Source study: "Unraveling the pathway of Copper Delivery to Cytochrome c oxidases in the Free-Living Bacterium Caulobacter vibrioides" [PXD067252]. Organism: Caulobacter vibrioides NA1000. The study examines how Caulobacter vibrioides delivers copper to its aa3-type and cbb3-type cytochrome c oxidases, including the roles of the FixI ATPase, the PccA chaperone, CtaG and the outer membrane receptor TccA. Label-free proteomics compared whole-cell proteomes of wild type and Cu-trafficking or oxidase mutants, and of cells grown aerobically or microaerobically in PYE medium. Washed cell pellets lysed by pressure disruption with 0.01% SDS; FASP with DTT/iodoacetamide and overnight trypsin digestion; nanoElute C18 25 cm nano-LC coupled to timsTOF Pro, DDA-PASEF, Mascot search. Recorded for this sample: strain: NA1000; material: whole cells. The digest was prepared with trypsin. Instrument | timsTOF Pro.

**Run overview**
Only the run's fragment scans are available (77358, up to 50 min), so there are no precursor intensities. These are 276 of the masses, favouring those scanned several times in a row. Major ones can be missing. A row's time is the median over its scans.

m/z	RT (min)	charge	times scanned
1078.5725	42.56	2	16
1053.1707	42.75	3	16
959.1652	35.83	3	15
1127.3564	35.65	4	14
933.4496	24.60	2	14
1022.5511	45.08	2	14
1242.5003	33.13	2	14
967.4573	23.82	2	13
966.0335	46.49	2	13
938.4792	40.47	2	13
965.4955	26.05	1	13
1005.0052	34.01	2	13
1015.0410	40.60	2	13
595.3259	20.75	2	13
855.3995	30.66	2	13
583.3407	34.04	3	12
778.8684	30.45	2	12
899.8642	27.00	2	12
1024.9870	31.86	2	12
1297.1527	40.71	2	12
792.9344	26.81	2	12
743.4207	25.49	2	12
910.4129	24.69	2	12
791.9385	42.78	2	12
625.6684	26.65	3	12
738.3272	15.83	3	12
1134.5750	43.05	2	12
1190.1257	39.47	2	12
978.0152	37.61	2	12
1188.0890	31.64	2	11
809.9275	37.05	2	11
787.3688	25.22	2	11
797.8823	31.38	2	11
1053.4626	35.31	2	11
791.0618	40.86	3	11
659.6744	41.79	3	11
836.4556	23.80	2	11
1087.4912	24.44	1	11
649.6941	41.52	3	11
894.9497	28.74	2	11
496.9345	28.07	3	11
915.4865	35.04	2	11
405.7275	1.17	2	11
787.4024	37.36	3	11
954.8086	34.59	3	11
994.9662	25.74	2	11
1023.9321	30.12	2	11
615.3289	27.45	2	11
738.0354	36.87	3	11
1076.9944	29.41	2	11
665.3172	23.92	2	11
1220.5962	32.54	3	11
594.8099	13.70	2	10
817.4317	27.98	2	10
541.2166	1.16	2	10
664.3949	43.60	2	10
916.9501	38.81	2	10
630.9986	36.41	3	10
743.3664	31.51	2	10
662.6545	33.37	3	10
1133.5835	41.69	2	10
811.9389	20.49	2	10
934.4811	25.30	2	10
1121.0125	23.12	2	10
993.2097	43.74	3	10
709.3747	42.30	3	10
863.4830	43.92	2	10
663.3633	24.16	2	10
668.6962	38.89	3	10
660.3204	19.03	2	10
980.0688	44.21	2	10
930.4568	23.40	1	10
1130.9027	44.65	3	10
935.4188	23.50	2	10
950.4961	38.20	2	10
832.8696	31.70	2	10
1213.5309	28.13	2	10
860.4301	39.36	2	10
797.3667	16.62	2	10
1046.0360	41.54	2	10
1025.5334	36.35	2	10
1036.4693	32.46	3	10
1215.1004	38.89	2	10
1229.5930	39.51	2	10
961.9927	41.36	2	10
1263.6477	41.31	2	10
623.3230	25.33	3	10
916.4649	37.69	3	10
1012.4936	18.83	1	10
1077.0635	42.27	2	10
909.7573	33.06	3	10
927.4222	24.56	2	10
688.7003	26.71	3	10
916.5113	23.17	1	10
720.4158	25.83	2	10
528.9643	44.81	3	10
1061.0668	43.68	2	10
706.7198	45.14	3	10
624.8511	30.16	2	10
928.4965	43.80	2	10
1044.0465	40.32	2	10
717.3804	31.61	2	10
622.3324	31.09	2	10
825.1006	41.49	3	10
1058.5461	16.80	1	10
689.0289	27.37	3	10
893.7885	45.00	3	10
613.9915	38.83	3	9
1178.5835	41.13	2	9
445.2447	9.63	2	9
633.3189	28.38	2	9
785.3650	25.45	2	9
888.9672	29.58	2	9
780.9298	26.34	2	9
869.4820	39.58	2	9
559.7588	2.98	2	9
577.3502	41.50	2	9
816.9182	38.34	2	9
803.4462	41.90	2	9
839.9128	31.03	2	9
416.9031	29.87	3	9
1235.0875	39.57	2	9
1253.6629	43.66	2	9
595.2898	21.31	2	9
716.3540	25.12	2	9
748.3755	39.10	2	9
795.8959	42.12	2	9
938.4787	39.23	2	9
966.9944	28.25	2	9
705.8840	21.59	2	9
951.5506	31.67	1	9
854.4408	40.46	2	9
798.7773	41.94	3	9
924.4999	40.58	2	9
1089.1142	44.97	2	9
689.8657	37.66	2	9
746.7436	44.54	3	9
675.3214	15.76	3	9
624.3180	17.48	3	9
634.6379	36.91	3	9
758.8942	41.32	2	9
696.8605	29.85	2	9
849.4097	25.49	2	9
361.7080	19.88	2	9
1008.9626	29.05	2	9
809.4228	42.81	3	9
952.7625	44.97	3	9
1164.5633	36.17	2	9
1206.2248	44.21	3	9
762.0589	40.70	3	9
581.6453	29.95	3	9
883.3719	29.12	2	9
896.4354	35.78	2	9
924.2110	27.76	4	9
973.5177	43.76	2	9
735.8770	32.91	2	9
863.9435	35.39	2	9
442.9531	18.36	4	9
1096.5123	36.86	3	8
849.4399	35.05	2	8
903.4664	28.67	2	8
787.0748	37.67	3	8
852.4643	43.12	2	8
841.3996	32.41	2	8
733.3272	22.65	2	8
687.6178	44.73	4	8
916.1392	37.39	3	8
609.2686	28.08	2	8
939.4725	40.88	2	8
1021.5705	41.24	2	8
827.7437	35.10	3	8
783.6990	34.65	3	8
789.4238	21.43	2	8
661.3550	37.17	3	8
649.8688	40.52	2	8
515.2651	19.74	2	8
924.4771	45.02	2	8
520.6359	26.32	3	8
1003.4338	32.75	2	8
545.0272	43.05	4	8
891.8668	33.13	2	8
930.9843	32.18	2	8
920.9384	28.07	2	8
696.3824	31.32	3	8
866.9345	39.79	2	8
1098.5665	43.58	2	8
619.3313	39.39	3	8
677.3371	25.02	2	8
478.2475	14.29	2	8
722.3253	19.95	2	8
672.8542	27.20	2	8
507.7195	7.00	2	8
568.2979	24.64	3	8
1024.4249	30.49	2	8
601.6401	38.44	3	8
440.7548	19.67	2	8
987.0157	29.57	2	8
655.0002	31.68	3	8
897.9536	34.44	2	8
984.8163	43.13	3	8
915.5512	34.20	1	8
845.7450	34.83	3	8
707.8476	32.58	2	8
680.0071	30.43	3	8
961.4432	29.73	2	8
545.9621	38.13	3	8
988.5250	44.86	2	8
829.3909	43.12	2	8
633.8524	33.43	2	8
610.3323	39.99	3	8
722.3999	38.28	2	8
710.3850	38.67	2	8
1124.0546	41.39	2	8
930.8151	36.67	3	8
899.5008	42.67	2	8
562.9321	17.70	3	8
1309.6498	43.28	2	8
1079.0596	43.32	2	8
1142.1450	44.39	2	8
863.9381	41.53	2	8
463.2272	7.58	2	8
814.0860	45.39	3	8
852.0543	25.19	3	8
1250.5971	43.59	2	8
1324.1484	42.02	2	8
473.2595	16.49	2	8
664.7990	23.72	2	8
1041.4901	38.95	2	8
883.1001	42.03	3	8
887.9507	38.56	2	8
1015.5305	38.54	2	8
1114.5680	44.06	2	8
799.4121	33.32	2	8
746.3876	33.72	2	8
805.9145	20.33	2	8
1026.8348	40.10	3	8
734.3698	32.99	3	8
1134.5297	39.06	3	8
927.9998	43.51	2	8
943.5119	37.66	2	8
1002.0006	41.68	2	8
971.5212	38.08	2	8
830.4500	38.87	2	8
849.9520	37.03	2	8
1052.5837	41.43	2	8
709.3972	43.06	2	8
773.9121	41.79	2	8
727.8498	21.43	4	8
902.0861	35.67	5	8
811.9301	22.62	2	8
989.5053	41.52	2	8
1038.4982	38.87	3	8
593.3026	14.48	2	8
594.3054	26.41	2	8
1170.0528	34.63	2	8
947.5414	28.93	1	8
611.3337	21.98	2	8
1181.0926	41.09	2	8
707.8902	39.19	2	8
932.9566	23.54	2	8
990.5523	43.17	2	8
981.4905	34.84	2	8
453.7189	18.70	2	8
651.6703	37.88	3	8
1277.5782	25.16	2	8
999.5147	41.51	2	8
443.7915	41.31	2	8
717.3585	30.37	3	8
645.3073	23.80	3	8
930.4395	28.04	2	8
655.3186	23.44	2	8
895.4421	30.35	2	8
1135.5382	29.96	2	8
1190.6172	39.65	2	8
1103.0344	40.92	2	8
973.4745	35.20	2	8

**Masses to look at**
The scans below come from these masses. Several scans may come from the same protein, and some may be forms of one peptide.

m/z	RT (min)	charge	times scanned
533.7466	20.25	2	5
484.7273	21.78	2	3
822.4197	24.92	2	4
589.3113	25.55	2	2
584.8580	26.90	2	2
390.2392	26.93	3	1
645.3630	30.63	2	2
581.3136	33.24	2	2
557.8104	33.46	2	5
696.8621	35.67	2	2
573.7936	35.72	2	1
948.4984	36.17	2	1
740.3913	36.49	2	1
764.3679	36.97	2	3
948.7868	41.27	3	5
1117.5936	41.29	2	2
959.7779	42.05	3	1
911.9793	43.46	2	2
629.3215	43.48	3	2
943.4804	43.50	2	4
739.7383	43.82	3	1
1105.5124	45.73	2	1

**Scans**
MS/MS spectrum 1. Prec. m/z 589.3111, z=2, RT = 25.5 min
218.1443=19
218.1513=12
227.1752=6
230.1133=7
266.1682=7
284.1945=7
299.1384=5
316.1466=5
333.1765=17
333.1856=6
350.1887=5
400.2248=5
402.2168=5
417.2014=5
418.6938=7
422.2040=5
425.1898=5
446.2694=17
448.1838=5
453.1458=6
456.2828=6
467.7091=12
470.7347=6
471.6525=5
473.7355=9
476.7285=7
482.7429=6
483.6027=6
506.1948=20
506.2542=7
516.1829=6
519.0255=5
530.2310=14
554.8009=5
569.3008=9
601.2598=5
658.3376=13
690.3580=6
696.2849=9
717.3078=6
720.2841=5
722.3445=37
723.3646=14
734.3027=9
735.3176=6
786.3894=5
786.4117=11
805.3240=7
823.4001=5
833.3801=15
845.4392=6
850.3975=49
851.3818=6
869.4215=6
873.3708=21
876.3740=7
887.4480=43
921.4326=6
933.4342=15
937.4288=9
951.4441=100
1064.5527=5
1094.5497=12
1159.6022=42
Sequence: LITQEM[+15.9949]LDAK
Match probability: 99%
Next best: none close
Protein: 4-hydroxy-2-oxoglutarate aldolase/2-dehydro-3-deoxyphosphogluconate aldolase (CCNA_01562, A0A0H3C6Y5)
Identified fragments: y2 at 218.1513 | y3 at 333.1765 | y6 at 722.3445 | y7 at 850.3975 | y8 at 951.4441 | b2 at 227.1752 | b4 at 456.2828 | b7 at 845.4392 | y3-NH3 at 316.1466 | y6-CH4SO at 658.3376 | y7-NH3 at 833.3801 | y8-CH4SO at 887.4480 | y8-H2O at 933.4342 | y8-NH3++ at 467.7091 | TQEM[+15.9949] internal at 506.1948

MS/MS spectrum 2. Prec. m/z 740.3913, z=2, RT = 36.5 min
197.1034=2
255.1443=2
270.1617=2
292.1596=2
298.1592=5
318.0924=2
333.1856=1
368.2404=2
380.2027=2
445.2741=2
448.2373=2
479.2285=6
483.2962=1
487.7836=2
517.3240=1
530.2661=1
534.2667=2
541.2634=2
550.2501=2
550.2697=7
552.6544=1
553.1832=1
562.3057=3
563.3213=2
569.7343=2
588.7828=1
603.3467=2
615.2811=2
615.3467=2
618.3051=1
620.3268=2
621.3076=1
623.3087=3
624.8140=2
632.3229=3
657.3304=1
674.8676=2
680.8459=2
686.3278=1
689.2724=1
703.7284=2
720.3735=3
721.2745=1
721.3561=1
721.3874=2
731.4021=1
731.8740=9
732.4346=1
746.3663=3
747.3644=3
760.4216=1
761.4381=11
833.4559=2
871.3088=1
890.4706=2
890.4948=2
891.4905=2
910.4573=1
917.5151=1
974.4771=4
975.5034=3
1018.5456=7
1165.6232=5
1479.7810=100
Sequence: KWFGAGIVAAGMGSK
Match probability: 99%
Next best: none close
Protein: 4-hydroxy-2-oxoglutarate aldolase/2-dehydro-3-deoxyphosphogluconate aldolase (CCNA_01562, A0A0H3C6Y5)
Identified fragments: y5 at 479.2285 | y6 at 550.2697 | y7 at 621.3076 | y8 at 720.3735 | y9 at 833.4559 | y10 at 890.4706 | y12 at 1018.5456 | y13 at 1165.6232 | b7 at 760.4216 | b2-NH3 at 298.1592 | parent-H2O++ at 731.4021 | parent-NH3++ at 731.8740 | parent at 1479.7810

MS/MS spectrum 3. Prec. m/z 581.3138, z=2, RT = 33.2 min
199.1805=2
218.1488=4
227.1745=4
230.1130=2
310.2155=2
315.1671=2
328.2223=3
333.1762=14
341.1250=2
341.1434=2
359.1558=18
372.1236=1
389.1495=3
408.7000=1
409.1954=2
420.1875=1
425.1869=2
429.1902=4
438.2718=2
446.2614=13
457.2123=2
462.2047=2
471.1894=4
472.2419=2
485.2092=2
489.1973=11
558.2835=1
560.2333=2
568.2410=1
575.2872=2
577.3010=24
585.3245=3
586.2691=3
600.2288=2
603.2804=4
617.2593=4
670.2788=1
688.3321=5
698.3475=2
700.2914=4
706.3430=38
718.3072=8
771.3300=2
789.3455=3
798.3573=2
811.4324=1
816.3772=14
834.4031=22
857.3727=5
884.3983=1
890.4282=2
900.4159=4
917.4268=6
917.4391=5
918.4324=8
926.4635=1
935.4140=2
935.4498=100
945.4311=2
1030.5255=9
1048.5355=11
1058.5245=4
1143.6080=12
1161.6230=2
Compared with scan 1, the neutral mass is about 15.99 Da lighter. The peaks in common include scan 1's b2, y2 and y3. Moved by the same mass: that scan's y6 to 706.3430, y7 to 834.4031, y8 to 935.4498.
Sequence: LITQEMLDAK
Match probability: 99%
Next best: none close
Protein: 4-hydroxy-2-oxoglutarate aldolase/2-dehydro-3-deoxyphosphogluconate aldolase (CCNA_01562, A0A0H3C6Y5)
Identified fragments: y2 at 218.1488 | y3 at 333.1762 | y4 at 446.2614 | y5 at 577.3010 | y6 at 706.3430 | y7 at 834.4031 | y8 at 935.4498 | y9 at 1048.5355 | b2 at 227.1745 | b3 at 328.2223 | b5 at 585.3245 | y3-H2O at 315.1671 | y6-H2O at 688.3321 | y7-H2O++ at 408.7000 | y7-NH3++ at 409.1954 | y8-H2O at 917.4391 | y9-H2O at 1030.5255 | b3-H2O at 310.2155 | b4-H2O at 438.2718 | b6-H2O at 698.3475 | b7-H2O at 811.4324 | b8-H2O at 926.4635 | a2 at 199.1805 | parent at 1161.6230 | TQ internal at 230.1130 | TQE-H2O internal at 341.1434 | TQE internal at 359.1558 | QEM internal at 389.1495 | ITQE internal at 472.2419 | EMLD internal at 489.1973

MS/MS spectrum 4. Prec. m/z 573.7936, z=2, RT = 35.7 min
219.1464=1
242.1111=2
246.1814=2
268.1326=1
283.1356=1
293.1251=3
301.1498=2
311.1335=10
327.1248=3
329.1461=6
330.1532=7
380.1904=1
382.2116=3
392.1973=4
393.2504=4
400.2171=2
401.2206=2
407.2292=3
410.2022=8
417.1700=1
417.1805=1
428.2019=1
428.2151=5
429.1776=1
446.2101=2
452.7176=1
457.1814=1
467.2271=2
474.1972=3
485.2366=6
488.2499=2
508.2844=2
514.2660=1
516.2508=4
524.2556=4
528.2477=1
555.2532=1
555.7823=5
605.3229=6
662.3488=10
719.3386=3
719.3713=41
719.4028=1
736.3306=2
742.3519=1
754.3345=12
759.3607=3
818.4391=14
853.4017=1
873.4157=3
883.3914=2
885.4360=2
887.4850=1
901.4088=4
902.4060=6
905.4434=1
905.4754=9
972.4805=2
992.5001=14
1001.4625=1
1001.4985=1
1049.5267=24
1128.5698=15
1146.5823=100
Sequence: PGSSVGGPDFVK
Match probability: 99%
Next best: none close
Protein: 4-hydroxy-2-oxoglutarate aldolase/2-dehydro-3-deoxyphosphogluconate aldolase (CCNA_01562, A0A0H3C6Y5)
Identified fragments: y2 at 246.1814 | y3 at 393.2504 | y4 at 508.2844 | y5 at 605.3229 | y6 at 662.3488 | y7 at 719.3713 | y8 at 818.4391 | y9 at 905.4754 | y10 at 992.5001 | y11 at 1049.5267 | b3 at 242.1111 | b4 at 329.1461 | b5 at 428.2151 | b6 at 485.2366 | b9 at 754.3345 | b10 at 901.4088 | y10-NH3++ at 488.2499 | b4-H2O at 311.1335 | b5-H2O at 410.2022 | b6-H2O at 467.2271 | b7-H2O at 524.2556 | b9-H2O at 736.3306 | b10-H2O at 883.3914 | a4 at 301.1498 | a5 at 400.2171 | a10 at 873.4157 | parent at 1146.5823 | GPDF internal at 417.1805

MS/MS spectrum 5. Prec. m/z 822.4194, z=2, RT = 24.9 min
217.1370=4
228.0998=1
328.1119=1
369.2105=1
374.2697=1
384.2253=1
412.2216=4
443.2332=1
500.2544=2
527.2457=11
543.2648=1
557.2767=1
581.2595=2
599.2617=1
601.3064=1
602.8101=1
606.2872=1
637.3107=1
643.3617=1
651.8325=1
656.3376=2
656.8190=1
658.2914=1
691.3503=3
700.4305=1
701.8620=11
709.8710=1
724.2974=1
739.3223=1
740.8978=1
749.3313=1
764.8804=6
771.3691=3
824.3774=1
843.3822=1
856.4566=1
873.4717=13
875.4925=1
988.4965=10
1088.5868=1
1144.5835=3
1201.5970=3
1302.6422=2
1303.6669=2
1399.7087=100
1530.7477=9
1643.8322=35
Sequence: IMPTGGVDPDEASVKK
Match probability: 99%
Next best: none close
Protein: 4-hydroxy-2-oxoglutarate aldolase/2-dehydro-3-deoxyphosphogluconate aldolase (CCNA_01562, A0A0H3C6Y5)
Identified fragments: y8 at 873.4717 | y9 at 988.4965 | y11 at 1144.5835 | y12 at 1201.5970 | y12++ at 601.3064 | y13 at 1302.6422 | y13++ at 651.8325 | y14 at 1399.7087 | y15 at 1530.7477 | b4 at 443.2332 | b5 at 500.2544 | b6 at 557.2767 | b7 at 656.3376 | b8 at 771.3691 | y14-H2O++ at 691.3503 | a2 at 217.1370 | parent at 1643.8322 | DPD internal at 328.1119 | PTGGV internal at 412.2216 | PTGGVD internal at 527.2457

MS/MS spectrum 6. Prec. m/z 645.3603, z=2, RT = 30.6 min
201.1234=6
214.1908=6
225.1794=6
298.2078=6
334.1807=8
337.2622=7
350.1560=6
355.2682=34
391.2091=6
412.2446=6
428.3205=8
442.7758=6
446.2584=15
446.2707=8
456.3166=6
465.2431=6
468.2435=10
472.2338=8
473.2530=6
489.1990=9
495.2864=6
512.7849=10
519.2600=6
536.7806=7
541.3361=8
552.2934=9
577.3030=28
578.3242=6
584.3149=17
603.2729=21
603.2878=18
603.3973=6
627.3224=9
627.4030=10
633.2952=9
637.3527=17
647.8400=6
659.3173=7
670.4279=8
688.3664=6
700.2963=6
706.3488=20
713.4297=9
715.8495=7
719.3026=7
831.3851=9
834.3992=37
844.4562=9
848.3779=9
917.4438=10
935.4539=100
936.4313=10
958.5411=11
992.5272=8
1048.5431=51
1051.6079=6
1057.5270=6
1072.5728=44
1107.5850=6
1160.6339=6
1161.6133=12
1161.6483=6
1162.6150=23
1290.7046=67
Compared with scan 3, the neutral mass is about 128.09 Da heavier. Recurring here: scan 3's y4, y5, y6, y7, y8 and y9. Shifted by that mass: scan 3's b2 to 355.2682 (b3 here), b3 to 456.3166 (b4 here), b5 to 713.4297 (b6 here).
Sequence: KLITQEMLDAK
Match probability: 99%
Next best: none close
Protein: 4-hydroxy-2-oxoglutarate aldolase/2-dehydro-3-deoxyphosphogluconate aldolase (CCNA_01562, A0A0H3C6Y5)
Identified fragments: y4 at 446.2584 | y5 at 577.3030 | y6 at 706.3488 | y7 at 834.3992 | y8 at 935.4539 | y9 at 1048.5431 | y10 at 1161.6133 | b3 at 355.2682 | b4 at 456.3166 | b6 at 713.4297 | b7 at 844.4562 | b9 at 1072.5728 | b9++ at 536.7806 | y2-NH3 at 201.1234 | y8-H2O at 917.4438 | b3-H2O at 337.2622 | a2 at 214.1908 | a4 at 428.3205 | EMLD internal at 489.1990

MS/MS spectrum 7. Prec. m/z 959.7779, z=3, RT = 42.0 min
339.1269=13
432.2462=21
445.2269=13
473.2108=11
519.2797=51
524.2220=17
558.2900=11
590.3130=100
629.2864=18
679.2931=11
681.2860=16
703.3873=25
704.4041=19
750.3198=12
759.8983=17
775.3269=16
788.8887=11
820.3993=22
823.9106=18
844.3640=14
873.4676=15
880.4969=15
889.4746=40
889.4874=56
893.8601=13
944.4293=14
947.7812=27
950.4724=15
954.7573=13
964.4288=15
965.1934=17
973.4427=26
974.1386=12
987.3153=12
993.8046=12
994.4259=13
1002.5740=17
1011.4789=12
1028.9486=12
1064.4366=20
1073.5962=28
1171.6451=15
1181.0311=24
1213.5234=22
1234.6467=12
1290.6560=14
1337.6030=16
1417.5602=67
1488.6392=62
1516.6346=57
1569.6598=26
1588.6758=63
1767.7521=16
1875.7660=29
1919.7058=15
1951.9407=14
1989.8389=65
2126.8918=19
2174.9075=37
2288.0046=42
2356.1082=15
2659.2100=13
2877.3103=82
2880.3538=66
Sequence: AFSAM[+15.9949]KEDTSM[+15.9949]EGVAGC[+57.0215]ALWLASDLGK
Match probability: 99%
Next best: none close
Protein: Enoyl-[acyl-carrier-protein] reductase [NADH] (fabI, A0A0H3CEH0)
Identified fragments: y4 at 432.2462 | y5 at 519.2797 | y6 at 590.3130 | y7 at 703.3873 | y8 at 889.4746 | y9 at 1002.5740 | y10 at 1073.5962 | y12 at 1290.6560 | y16++ at 823.9106 | y25 at 2659.2100 | b5 at 524.2220 | b13 at 1417.5602 | b14 at 1516.6346 | b18 at 1875.7660 | b20 at 2174.9075 | b21 at 2288.0046 | b25++ at 1337.6030 | b14-NH3++ at 750.3198 | b15-H2O at 1569.6598 | b17-H2O++ at 893.8601 | a14 at 1488.6392 | parent at 2877.3103

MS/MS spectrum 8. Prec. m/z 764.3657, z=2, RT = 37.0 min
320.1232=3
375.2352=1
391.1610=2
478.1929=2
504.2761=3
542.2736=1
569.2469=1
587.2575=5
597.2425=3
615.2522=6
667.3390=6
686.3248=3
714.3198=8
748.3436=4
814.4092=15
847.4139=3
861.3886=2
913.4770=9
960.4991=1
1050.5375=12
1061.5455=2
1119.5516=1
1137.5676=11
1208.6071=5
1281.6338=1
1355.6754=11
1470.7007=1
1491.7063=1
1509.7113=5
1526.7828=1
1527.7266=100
Sequence: GDFASHVFYEVTR
Match probability: 99%
Next best: none close
Protein: 4-hydroxy-2-oxoglutarate aldolase/2-dehydro-3-deoxyphosphogluconate aldolase (CCNA_01562, A0A0H3C6Y5)
Identified fragments: y3 at 375.2352 | y4 at 504.2761 | y5 at 667.3390 | y6 at 814.4092 | y7 at 913.4770 | y8 at 1050.5375 | y9 at 1137.5676 | y10 at 1208.6071 | y11 at 1355.6754 | y12 at 1470.7007 | b3 at 320.1232 | b4 at 391.1610 | b5 at 478.1929 | b6 at 615.2522 | b7 at 714.3198 | b8 at 861.3886 | y9-H2O at 1119.5516 | b6-H2O at 597.2425 | a6 at 587.2575 | a7 at 686.3248 | parent at 1527.7266

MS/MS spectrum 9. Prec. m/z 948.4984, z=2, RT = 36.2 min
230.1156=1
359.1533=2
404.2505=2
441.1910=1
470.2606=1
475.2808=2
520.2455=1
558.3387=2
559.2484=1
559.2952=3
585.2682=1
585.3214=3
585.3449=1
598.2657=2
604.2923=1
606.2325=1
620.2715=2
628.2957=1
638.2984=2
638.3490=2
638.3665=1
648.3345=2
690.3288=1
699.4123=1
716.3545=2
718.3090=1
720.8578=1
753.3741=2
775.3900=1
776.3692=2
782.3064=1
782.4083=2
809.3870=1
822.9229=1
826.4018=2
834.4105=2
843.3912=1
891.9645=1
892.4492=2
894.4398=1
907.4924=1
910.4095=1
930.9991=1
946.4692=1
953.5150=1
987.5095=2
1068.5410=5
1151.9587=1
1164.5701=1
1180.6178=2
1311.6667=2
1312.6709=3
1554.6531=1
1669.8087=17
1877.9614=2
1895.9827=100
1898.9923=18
Relative to scan 3, the neutral mass is about 734.37 Da heavier. The peaks in common include that scan's b5. Shifted by that mass: scan 3's y4 to 1180.6178 (y11 here), y5 to 1311.6667 (y12 here), y8 to 1669.8087 (y15 here).
Sequence: LITQEMLDAKDYAGISK
Match probability: 99%
Next best: none close
Protein: 4-hydroxy-2-oxoglutarate aldolase/2-dehydro-3-deoxyphosphogluconate aldolase (CCNA_01562, A0A0H3C6Y5)
Identified fragments: y4 at 404.2505 | y5 at 475.2808 | y6 at 638.3490 | y7 at 753.3741 | y11 at 1180.6178 | y12 at 1311.6667 | y13++ at 720.8578 | y15 at 1669.8087 | y16++ at 891.9645 | b5 at 585.3214 | b6 at 716.3545 | b14++ at 775.3900 | y14-NH3++ at 776.3692 | y15-H2O++ at 826.4018 | b15-H2O++ at 822.9229 | parent at 1895.9827

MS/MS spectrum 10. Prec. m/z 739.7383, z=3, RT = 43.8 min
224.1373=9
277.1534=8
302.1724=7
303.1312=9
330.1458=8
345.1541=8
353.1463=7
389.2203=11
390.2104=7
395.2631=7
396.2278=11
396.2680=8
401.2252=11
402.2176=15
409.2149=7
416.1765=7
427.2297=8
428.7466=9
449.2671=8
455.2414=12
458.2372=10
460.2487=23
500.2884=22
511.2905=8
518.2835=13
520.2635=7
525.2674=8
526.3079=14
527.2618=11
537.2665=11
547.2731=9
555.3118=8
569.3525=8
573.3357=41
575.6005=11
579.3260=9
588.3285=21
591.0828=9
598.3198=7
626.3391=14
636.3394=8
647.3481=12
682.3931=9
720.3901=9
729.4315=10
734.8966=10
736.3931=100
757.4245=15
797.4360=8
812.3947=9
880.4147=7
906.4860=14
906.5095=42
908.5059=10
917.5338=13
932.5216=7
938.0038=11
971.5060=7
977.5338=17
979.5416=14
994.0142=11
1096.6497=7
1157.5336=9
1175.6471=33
Sequence: VIMGVGSIVDAPTAGIYIANGAK
Match probability: 99%
Next best: none close
Protein: 4-hydroxy-2-oxoglutarate aldolase/2-dehydro-3-deoxyphosphogluconate aldolase (CCNA_01562, A0A0H3C6Y5)
Identified fragments: y4 at 389.2203 | y5 at 460.2487 | y6 at 573.3357 | y7 at 736.3931 | y9 at 906.5095 | y10 at 977.5338 | y12 at 1175.6471 | y12++ at 588.3285 | b4 at 401.2252 | b5 at 500.2884 | b8 at 757.4245 | b10 at 971.5060 | y12-H2O++ at 579.3260 | y21-H2O++ at 994.0142 | b7-H2O at 626.3391 | a8 at 729.4315 | IY internal at 277.1534

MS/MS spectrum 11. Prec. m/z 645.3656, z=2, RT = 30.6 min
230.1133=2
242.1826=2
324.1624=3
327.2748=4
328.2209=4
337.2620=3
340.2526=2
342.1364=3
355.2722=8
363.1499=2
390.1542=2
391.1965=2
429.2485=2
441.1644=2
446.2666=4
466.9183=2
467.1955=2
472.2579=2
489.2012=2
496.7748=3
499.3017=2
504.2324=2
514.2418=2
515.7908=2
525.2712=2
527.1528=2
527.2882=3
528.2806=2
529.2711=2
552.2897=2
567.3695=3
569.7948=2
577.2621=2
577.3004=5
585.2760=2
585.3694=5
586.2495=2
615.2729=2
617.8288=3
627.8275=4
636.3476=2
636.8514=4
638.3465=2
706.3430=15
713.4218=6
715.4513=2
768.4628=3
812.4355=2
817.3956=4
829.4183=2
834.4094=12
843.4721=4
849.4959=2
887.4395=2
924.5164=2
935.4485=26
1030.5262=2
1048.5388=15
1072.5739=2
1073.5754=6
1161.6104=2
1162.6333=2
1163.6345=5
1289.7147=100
Same precursor as scan 6 and at about the same time. The peaks in common include scan 6's b9, y4, y5, y6, y7, y8, y9 and y10.
Sequence: KLITQEMLDAK
Match probability: 90%
Next best: none close
Protein: 4-hydroxy-2-oxoglutarate aldolase/2-dehydro-3-deoxyphosphogluconate aldolase (CCNA_01562, A0A0H3C6Y5)
Identified fragments: y4 at 446.2666 | y5 at 577.3004 | y6 at 706.3430 | y7 at 834.4094 | y8 at 935.4485 | y9 at 1048.5388 | y10 at 1161.6104 | b2 at 242.1826 | b3 at 355.2722 | b6 at 713.4218 | b9 at 1072.5739 | y9-H2O at 1030.5262 | b3-H2O at 337.2620 | b9-NH3++ at 528.2806 | a3 at 327.2748 | parent-H2O++ at 636.3476 | parent-NH3++ at 636.8514 | parent at 1289.7147 | EMLD internal at 489.2012

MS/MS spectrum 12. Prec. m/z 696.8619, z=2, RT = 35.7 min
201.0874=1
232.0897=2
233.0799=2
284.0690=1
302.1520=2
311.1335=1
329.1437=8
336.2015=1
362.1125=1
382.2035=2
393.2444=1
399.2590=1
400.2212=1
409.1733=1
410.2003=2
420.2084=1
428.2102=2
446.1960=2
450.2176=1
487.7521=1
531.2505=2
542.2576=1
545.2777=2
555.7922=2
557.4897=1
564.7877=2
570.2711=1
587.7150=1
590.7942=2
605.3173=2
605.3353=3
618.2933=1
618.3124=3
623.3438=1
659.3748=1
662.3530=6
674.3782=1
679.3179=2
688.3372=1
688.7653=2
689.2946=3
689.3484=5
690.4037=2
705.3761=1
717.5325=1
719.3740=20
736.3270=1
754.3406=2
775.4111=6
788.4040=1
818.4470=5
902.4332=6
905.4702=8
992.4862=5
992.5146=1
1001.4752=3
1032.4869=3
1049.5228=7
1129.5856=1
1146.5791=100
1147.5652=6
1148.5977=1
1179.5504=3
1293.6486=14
Against scan 4, the neutral mass is about 246.14 Da heavier. The peaks in common include that scan's y3, y5, y6, y7, y8, y9, y10 and y11.
Sequence: VFPGSSVGGPDFVK
Match probability: 99%
Next best: none close
Protein: 4-hydroxy-2-oxoglutarate aldolase/2-dehydro-3-deoxyphosphogluconate aldolase (CCNA_01562, A0A0H3C6Y5)
Identified fragments: y3 at 393.2444 | y5 at 605.3353 | y6 at 662.3530 | y7 at 719.3740 | y8 at 818.4470 | y9 at 905.4702 | y10 at 992.5146 | y11 at 1049.5228 | y12 at 1146.5791 | y13 at 1293.6486 | b9 at 788.4040 | y10-H2O++ at 487.7521 | y11-NH3 at 1032.4869 | y12-H2O++ at 564.7877 | parent-NH3++ at 688.3372 | FPG internal at 302.1520 | PGSS internal at 329.1437

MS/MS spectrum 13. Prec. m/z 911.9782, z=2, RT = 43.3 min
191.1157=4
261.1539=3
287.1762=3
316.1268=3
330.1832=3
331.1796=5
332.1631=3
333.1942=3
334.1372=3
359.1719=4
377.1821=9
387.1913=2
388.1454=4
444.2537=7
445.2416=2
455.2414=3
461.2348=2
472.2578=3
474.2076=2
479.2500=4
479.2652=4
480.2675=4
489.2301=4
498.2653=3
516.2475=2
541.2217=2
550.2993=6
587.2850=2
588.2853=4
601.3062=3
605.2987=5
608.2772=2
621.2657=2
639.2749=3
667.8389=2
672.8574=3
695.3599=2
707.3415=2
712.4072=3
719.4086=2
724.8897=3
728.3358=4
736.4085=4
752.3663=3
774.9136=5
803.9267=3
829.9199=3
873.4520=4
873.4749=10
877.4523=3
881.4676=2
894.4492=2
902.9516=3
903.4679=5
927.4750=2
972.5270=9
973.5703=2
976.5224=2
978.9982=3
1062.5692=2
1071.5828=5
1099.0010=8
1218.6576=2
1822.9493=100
Sequence: AFGTIDFVVHSVAFANK
Match probability: 99%
Next best: none close
Protein: Enoyl-[acyl-carrier-protein] reductase [NADH] (fabI, A0A0H3CEH0)
Identified fragments: y2 at 261.1539 | y4 at 479.2652 | y5 at 550.2993 | y7 at 736.4085 | y8 at 873.4520 | y9 at 972.5270 | y10 at 1071.5828 | y11 at 1218.6576 | b4 at 377.1821 | b6 at 605.2987 | b7 at 752.3663 | b13++ at 672.8574 | b4-H2O at 359.1719 | b5-H2O at 472.2578 | b6-H2O at 587.2850 | b16-H2O++ at 829.9199 | a2 at 191.1157 | parent-NH3++ at 903.4679 | parent at 1822.9493

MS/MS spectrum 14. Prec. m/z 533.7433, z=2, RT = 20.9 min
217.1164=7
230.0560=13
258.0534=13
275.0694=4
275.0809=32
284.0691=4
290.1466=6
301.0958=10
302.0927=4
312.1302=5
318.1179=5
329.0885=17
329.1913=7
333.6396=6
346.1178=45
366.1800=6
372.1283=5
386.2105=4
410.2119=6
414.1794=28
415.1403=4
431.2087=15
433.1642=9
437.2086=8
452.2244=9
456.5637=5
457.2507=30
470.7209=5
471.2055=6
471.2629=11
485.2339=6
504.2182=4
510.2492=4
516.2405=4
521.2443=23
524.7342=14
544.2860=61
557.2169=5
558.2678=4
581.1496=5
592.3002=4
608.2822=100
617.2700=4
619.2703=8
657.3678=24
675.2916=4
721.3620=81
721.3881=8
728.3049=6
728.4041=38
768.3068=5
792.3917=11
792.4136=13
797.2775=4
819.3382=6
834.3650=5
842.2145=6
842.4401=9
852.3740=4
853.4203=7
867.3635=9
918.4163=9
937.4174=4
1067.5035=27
Sequence: C[+57.0215]NAISAGAM[+15.9949]R
Match probability: 99%
Next best: none close
Protein: Enoyl-[acyl-carrier-protein] reductase [NADH] (fabI, A0A0H3CEH0)
Identified fragments: y5 at 521.2443 | y6 at 608.2822 | y7 at 721.3620 | b2 at 275.0809 | b3 at 346.1178 | b6 at 617.2700 | y3-CH4SO at 329.1913 | y5-CH4SO at 457.2507 | y5-NH3 at 504.2182 | y6-CH4SO at 544.2860 | y7-CH4SO at 657.3678 | y8-CH4SO at 728.4041 | b2-NH3 at 258.0534 | b3-NH3 at 329.0885 | b8-NH3 at 728.3049 | parent-H2O++ at 524.7342

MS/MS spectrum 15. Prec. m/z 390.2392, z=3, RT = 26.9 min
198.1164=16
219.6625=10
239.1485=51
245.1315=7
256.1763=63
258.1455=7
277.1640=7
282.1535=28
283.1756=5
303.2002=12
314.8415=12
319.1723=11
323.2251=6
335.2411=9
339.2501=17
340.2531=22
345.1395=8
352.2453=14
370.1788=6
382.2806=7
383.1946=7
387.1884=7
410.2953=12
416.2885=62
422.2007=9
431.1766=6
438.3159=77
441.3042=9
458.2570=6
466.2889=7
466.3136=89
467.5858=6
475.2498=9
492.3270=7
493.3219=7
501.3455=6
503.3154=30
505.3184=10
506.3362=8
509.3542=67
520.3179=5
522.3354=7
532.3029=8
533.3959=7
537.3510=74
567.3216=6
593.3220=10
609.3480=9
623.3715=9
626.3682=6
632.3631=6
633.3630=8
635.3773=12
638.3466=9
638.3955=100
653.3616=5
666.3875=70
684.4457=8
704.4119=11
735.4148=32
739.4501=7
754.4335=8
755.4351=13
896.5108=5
Sequence: VRPLAESIGVK
Match probability: 99%
Next best: none close
Protein: Enoyl-[acyl-carrier-protein] reductase [NADH] (fabI, A0A0H3CEH0)
Identified fragments: y3 at 303.2002 | y4 at 416.2885 | y5 at 503.3154 | y6 at 632.3631 | b2 at 256.1763 | b4 at 466.3136 | b5 at 537.3510 | b6 at 666.3875 | y9-NH3 at 896.5108 | b2-NH3 at 239.1485 | b5-NH3 at 520.3179 | b7-H2O at 735.4148 | a4 at 438.3159 | a5 at 509.3542 | a6 at 638.3955 | SIG internal at 258.1455 | ESIG internal at 387.1884

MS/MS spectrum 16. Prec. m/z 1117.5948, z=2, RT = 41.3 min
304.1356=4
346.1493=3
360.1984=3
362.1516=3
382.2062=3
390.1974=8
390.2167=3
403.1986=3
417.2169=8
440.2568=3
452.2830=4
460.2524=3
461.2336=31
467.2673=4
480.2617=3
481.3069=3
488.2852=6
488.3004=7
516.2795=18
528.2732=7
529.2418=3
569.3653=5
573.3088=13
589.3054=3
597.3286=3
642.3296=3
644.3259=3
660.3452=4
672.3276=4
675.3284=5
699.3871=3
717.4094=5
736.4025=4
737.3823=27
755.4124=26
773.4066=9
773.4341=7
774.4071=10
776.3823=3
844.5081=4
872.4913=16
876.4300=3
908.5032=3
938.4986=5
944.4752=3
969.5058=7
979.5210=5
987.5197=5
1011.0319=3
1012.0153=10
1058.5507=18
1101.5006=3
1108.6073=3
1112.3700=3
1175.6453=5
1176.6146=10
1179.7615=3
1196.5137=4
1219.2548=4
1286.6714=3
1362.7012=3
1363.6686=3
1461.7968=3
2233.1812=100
Sequence: VIM[+15.9949]GVGSIVDAPTAGIYIAN[+0.9840]GAK
Match probability: 85%
Next best: none close
Protein: 4-hydroxy-2-oxoglutarate aldolase/2-dehydro-3-deoxyphosphogluconate aldolase (CCNA_01562, A0A0H3C6Y5)
Identified fragments: y4 at 390.1974 | y5 at 461.2336 | y7 at 737.3823 | y12 at 1176.6146 | y14 at 1362.7012 | b3 at 360.1984 | b4 at 417.2169 | b5 at 516.2795 | b6 at 573.3088 | b7 at 660.3452 | b8 at 773.4341 | b9 at 872.4913 | b10 at 987.5197 | b11 at 1058.5507 | b7-H2O at 642.3296 | b8-H2O at 755.4124 | b10-H2O at 969.5058 | parent-H2O++ at 1108.6073

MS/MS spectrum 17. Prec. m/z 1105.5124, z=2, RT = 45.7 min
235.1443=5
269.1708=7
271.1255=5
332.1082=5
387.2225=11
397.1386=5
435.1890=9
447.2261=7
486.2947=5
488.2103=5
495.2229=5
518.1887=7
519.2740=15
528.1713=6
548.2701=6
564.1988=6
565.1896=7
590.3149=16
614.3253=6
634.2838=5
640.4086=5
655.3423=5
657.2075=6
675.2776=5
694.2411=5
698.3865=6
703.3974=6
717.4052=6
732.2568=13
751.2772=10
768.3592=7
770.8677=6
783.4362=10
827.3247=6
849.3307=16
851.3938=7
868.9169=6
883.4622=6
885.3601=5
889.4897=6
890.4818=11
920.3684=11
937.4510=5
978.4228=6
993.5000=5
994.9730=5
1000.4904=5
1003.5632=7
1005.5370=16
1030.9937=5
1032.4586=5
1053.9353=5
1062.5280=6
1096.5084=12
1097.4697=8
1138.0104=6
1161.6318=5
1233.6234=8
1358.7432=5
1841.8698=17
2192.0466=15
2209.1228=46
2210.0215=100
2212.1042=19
Relative to scan 7, the neutral mass is about 667.30 Da lighter. The peaks in common include scan 7's y5, y6, y7 and y8. Shifted by that mass: scan 7's b14 to 849.3307 (b8 here).
Sequence: EDTSMEGVAGC[+57.0215]ALWLASDLGK
Match probability: 90%
Next best: none close
Protein: Enoyl-[acyl-carrier-protein] reductase [NADH] (fabI, A0A0H3CEH0)
Identified fragments: y5 at 519.2740 | y6 at 590.3149 | y7 at 703.3974 | y8 at 889.4897 | y11 at 1233.6234 | b5 at 564.1988 | b8 at 849.3307 | b9 at 920.3684 | b7-H2O at 732.2568 | parent-H2O++ at 1096.5084 | parent at 2210.0215

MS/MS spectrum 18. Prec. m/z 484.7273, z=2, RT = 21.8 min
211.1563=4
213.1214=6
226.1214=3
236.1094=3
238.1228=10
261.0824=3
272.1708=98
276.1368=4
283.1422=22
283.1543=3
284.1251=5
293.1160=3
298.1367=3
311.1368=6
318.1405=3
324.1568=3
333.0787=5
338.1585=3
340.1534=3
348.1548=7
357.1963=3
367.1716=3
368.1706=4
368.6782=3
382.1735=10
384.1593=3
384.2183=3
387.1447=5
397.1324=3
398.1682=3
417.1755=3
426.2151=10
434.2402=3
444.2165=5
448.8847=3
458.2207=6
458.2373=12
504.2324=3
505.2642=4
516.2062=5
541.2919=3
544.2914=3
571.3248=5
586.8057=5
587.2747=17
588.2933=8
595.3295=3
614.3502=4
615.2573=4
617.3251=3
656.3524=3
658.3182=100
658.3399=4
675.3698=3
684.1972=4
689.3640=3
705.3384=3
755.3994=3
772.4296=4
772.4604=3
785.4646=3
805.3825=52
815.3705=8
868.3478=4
Sequence: YFAEADPR
Match probability: 99%
Next best: none close
Protein: 4-hydroxy-2-oxoglutarate aldolase/2-dehydro-3-deoxyphosphogluconate aldolase (CCNA_01562, A0A0H3C6Y5)
Identified fragments: y2 at 272.1708 | y4 at 458.2373 | y5 at 587.2747 | y6 at 658.3182 | y7 at 805.3825 | b2 at 311.1368 | b3 at 382.1735 | a2 at 283.1422 | ADP internal at 284.1251 | FAE internal at 348.1548

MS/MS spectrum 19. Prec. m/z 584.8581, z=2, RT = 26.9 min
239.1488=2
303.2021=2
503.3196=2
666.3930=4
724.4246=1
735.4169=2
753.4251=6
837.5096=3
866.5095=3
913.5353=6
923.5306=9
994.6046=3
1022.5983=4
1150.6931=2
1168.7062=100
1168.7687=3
Same neutral mass as scan 15, at another charge and at about the same time. Shared peaks include scan 15's b6, y3 and y5.
Sequence: VRPLAESIGVK
Match probability: 99%
Next best: none close
Protein: Enoyl-[acyl-carrier-protein] reductase [NADH] (fabI, A0A0H3CEH0)
Identified fragments: y3 at 303.2021 | y5 at 503.3196 | y9 at 913.5353 | b6 at 666.3930 | b7 at 753.4251 | b8 at 866.5095 | b9 at 923.5306 | b10 at 1022.5983 | b2-NH3 at 239.1488 | b7-H2O at 735.4169 | a10 at 994.6046 | parent at 1168.7062

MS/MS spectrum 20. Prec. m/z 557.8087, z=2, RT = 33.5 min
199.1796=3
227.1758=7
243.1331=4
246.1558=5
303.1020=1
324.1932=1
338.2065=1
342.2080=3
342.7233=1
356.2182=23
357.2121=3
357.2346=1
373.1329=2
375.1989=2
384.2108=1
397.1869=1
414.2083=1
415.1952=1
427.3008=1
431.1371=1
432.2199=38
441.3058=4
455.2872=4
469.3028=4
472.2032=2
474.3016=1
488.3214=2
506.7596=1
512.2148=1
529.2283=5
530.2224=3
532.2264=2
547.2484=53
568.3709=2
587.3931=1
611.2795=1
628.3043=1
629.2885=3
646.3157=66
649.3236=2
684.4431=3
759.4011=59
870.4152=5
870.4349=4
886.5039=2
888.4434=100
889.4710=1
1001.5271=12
Sequence: LIELVDGEAR
Match probability: 99%
Next best: none close
Protein: Oxidoreductase (CCNA_01178, A0A0H3C6N8)
Identified fragments: y2 at 246.1558 | y3 at 375.1989 | y4 at 432.2199 | y5 at 547.2484 | y6 at 646.3157 | y7 at 759.4011 | y8 at 888.4434 | y9 at 1001.5271 | b2 at 227.1758 | b3 at 356.2182 | b4 at 469.3028 | b5 at 568.3709 | y4-H2O at 414.2083 | y4-NH3 at 415.1952 | y5-NH3 at 530.2224 | y6-H2O at 628.3043 | y6-NH3 at 629.2885 | y8-H2O at 870.4349 | b3-H2O at 338.2065 | a2 at 199.1796 | a4 at 441.3058 | IE internal at 243.1331 | DGEA internal at 373.1329 | IELV internal at 455.2872

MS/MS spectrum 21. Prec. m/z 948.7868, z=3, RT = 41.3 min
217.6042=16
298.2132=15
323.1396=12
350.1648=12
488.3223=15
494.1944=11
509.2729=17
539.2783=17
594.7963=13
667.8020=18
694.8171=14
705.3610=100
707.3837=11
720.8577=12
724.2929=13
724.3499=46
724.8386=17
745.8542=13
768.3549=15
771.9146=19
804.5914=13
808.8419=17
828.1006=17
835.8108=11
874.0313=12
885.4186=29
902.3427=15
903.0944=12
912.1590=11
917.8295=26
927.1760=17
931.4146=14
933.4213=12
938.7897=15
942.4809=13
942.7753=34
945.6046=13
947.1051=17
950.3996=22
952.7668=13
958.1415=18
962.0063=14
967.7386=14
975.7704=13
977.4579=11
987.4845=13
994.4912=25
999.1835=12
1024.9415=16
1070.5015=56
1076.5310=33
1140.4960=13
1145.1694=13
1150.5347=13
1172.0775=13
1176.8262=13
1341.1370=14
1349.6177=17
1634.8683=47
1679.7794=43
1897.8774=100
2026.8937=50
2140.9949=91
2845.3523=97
Sequence: KIPYSPGC[+57.0215]GSASEISYAEELGC[+57.0215]EIVK
Match probability: 90%
Next best: none close
Protein: 4-hydroxy-2-oxoglutarate aldolase/2-dehydro-3-deoxyphosphogluconate aldolase (CCNA_01562, A0A0H3C6Y5)
Identified fragments: y6 at 705.3610 | y9 at 1076.5310 | b13++ at 667.8020 | b14++ at 724.3499 | b18 at 1897.8774 | b19 at 2026.8937 | b20++ at 1070.5015 | b25++ at 1349.6177 | y20-H2O at 2140.9949 | b8-H2O at 885.4186 | b16-H2O at 1679.7794 | parent-H2O+++ at 942.7753

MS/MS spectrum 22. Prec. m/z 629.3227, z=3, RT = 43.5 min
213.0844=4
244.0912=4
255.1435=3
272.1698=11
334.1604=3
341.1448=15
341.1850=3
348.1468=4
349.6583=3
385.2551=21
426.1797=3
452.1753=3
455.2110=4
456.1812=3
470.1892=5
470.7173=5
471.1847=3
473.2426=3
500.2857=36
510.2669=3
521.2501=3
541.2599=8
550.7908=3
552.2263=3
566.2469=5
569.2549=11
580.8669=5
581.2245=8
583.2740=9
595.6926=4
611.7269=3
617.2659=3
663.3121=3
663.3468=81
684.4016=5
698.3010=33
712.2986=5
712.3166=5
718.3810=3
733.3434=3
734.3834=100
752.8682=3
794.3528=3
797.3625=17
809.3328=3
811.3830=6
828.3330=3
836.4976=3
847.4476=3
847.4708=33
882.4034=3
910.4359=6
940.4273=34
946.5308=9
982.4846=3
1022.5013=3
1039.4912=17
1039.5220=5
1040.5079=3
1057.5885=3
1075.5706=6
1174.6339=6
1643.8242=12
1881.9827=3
Sequence: IEPDQEVEVLAYDLPR
Match probability: 99%
Next best: none close
Protein: Oxidoreductase (CCNA_01178, A0A0H3C6N8)
Identified fragments: y2 at 272.1698 | y3 at 385.2551 | y4 at 500.2857 | y5 at 663.3468 | y6 at 734.3834 | y7 at 847.4708 | y8 at 946.5308 | y9 at 1075.5706 | y10 at 1174.6339 | y14 at 1643.8242 | b4 at 455.2110 | b5 at 583.2740 | b6 at 712.3166 | b7 at 811.3830 | b8 at 940.4273 | b9 at 1039.4912 | y2-NH3 at 255.1435 | y9-H2O at 1057.5885 | b5-NH3 at 566.2469 | b7-NH3 at 794.3528 | DQ internal at 244.0912 | PDQ internal at 341.1448 | EPDQ internal at 470.1892 | PDQEV internal at 569.2549 | PDQEVE internal at 698.3010

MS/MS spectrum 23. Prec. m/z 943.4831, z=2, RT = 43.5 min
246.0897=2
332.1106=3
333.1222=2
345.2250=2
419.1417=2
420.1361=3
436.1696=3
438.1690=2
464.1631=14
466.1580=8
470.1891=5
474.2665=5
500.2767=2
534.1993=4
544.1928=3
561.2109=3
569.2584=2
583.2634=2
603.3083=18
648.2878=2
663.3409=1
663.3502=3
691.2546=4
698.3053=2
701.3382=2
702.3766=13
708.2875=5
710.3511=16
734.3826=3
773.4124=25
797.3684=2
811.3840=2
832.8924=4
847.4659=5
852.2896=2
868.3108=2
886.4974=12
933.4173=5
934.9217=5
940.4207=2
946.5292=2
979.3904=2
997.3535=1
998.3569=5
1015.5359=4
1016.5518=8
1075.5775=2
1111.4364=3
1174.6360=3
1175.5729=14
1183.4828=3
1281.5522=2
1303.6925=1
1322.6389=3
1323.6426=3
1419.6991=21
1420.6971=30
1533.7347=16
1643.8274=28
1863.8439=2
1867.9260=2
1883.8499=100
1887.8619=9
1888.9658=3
Same neutral mass as scan 22, at another charge and at about the same time. Shared peaks include scan 22's y4, y5, y6, y7, y8, y9, y10 and y14.
Sequence: IEPDQEVEVLAYDLPR
Match probability: 90%
Next best: none close
Protein: Oxidoreductase (CCNA_01178, A0A0H3C6N8)
Identified fragments: y4 at 500.2767 | y5 at 663.3502 | y6 at 734.3826 | y7 at 847.4659 | y8 at 946.5292 | y9 at 1075.5775 | y10 at 1174.6360 | y11 at 1303.6925 | y14 at 1643.8274 | b5 at 583.2634 | b7 at 811.3840 | b8 at 940.4207
Looks chimeric with: MSMNPFC[+57.0215]EIAVEEAVR (2+), giving y3 at 345.2250 | b4 at 464.1631 | y4 at 474.2665 | y5 at 603.3083 | y6 at 702.3766 | b6 at 708.2875 | y7 at 773.4124 | b7 at 868.3108 | y8 at 886.4974 | b8 at 997.3535 | y9 at 1015.5359 | y10 at 1175.5729 | y11 at 1322.6389 | y12 at 1419.6991 | y13 at 1533.7347

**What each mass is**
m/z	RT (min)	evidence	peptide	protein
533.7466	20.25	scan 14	C[+57.0215]NAISAGAM[+15.9949]R	fabI
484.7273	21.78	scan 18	YFAEADPR	4-hydroxy-2-oxoglutarate aldolase/2-dehydro-3-deoxyphosphogluconate aldolase (A0A0H3C6Y5)
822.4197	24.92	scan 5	IMPTGGVDPDEASVKK	4-hydroxy-2-oxoglutarate aldolase/2-dehydro-3-deoxyphosphogluconate aldolase (A0A0H3C6Y5)
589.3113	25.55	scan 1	LITQEM[+15.9949]LDAK	4-hydroxy-2-oxoglutarate aldolase/2-dehydro-3-deoxyphosphogluconate aldolase (A0A0H3C6Y5)
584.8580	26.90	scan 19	VRPLAESIGVK	fabI
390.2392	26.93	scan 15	VRPLAESIGVK	fabI
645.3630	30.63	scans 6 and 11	KLITQEMLDAK	4-hydroxy-2-oxoglutarate aldolase/2-dehydro-3-deoxyphosphogluconate aldolase (A0A0H3C6Y5)
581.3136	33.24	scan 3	LITQEMLDAK	4-hydroxy-2-oxoglutarate aldolase/2-dehydro-3-deoxyphosphogluconate aldolase (A0A0H3C6Y5)
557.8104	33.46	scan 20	LIELVDGEAR	Oxidoreductase (A0A0H3C6N8)
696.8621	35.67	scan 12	VFPGSSVGGPDFVK	4-hydroxy-2-oxoglutarate aldolase/2-dehydro-3-deoxyphosphogluconate aldolase (A0A0H3C6Y5)
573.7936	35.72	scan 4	PGSSVGGPDFVK	4-hydroxy-2-oxoglutarate aldolase/2-dehydro-3-deoxyphosphogluconate aldolase (A0A0H3C6Y5)
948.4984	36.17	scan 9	LITQEMLDAKDYAGISK	4-hydroxy-2-oxoglutarate aldolase/2-dehydro-3-deoxyphosphogluconate aldolase (A0A0H3C6Y5)
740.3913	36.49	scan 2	KWFGAGIVAAGMGSK	4-hydroxy-2-oxoglutarate aldolase/2-dehydro-3-deoxyphosphogluconate aldolase (A0A0H3C6Y5)
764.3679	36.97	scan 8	GDFASHVFYEVTR	4-hydroxy-2-oxoglutarate aldolase/2-dehydro-3-deoxyphosphogluconate aldolase (A0A0H3C6Y5)
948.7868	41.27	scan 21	KIPYSPGC[+57.0215]GSASEISYAEELGC[+57.0215]EIVK	4-hydroxy-2-oxoglutarate aldolase/2-dehydro-3-deoxyphosphogluconate aldolase (A0A0H3C6Y5)
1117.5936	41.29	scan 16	VIM[+15.9949]GVGSIVDAPTAGIYIAN[+0.9840]GAK	4-hydroxy-2-oxoglutarate aldolase/2-dehydro-3-deoxyphosphogluconate aldolase (A0A0H3C6Y5)
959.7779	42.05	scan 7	AFSAM[+15.9949]KEDTSM[+15.9949]EGVAGC[+57.0215]ALWLASDLGK	fabI
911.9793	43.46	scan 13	AFGTIDFVVHSVAFANK	fabI
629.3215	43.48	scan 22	IEPDQEVEVLAYDLPR	Oxidoreductase (A0A0H3C6N8)
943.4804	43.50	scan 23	IEPDQEVEVLAYDLPR	Oxidoreductase (A0A0H3C6N8)
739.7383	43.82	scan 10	VIMGVGSIVDAPTAGIYIANGAK	4-hydroxy-2-oxoglutarate aldolase/2-dehydro-3-deoxyphosphogluconate aldolase (A0A0H3C6Y5)
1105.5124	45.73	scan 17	EDTSMEGVAGC[+57.0215]ALWLASDLGK	fabI

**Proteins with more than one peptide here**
- Scans 1, 2, 3, 4, 5, 6, 8, 9, 10, 11, 12, 16, 18 and 21: 11 peptides of 4-hydroxy-2-oxoglutarate aldolase/2-dehydro-3-deoxyphosphogluconate aldolase (CCNA_01562, A0A0H3C6Y5). These scans cover residues 50-93, 112-151 and 162-208 of its 224 residues.
- Scans 7, 13, 14, 15, 17 and 19: 5 peptides of Enoyl-[acyl-carrier-protein] reductase [NADH] (fabI, A0A0H3CEH0). These scans cover residues 57-67, 90-106, 193-202 and 221-247 of its 271 residues.
- Scans 20, 22 and 23: 2 peptides of Oxidoreductase (CCNA_01178, A0A0H3C6N8). These scans cover residues 4-13 and 60-75 of its 168 residues.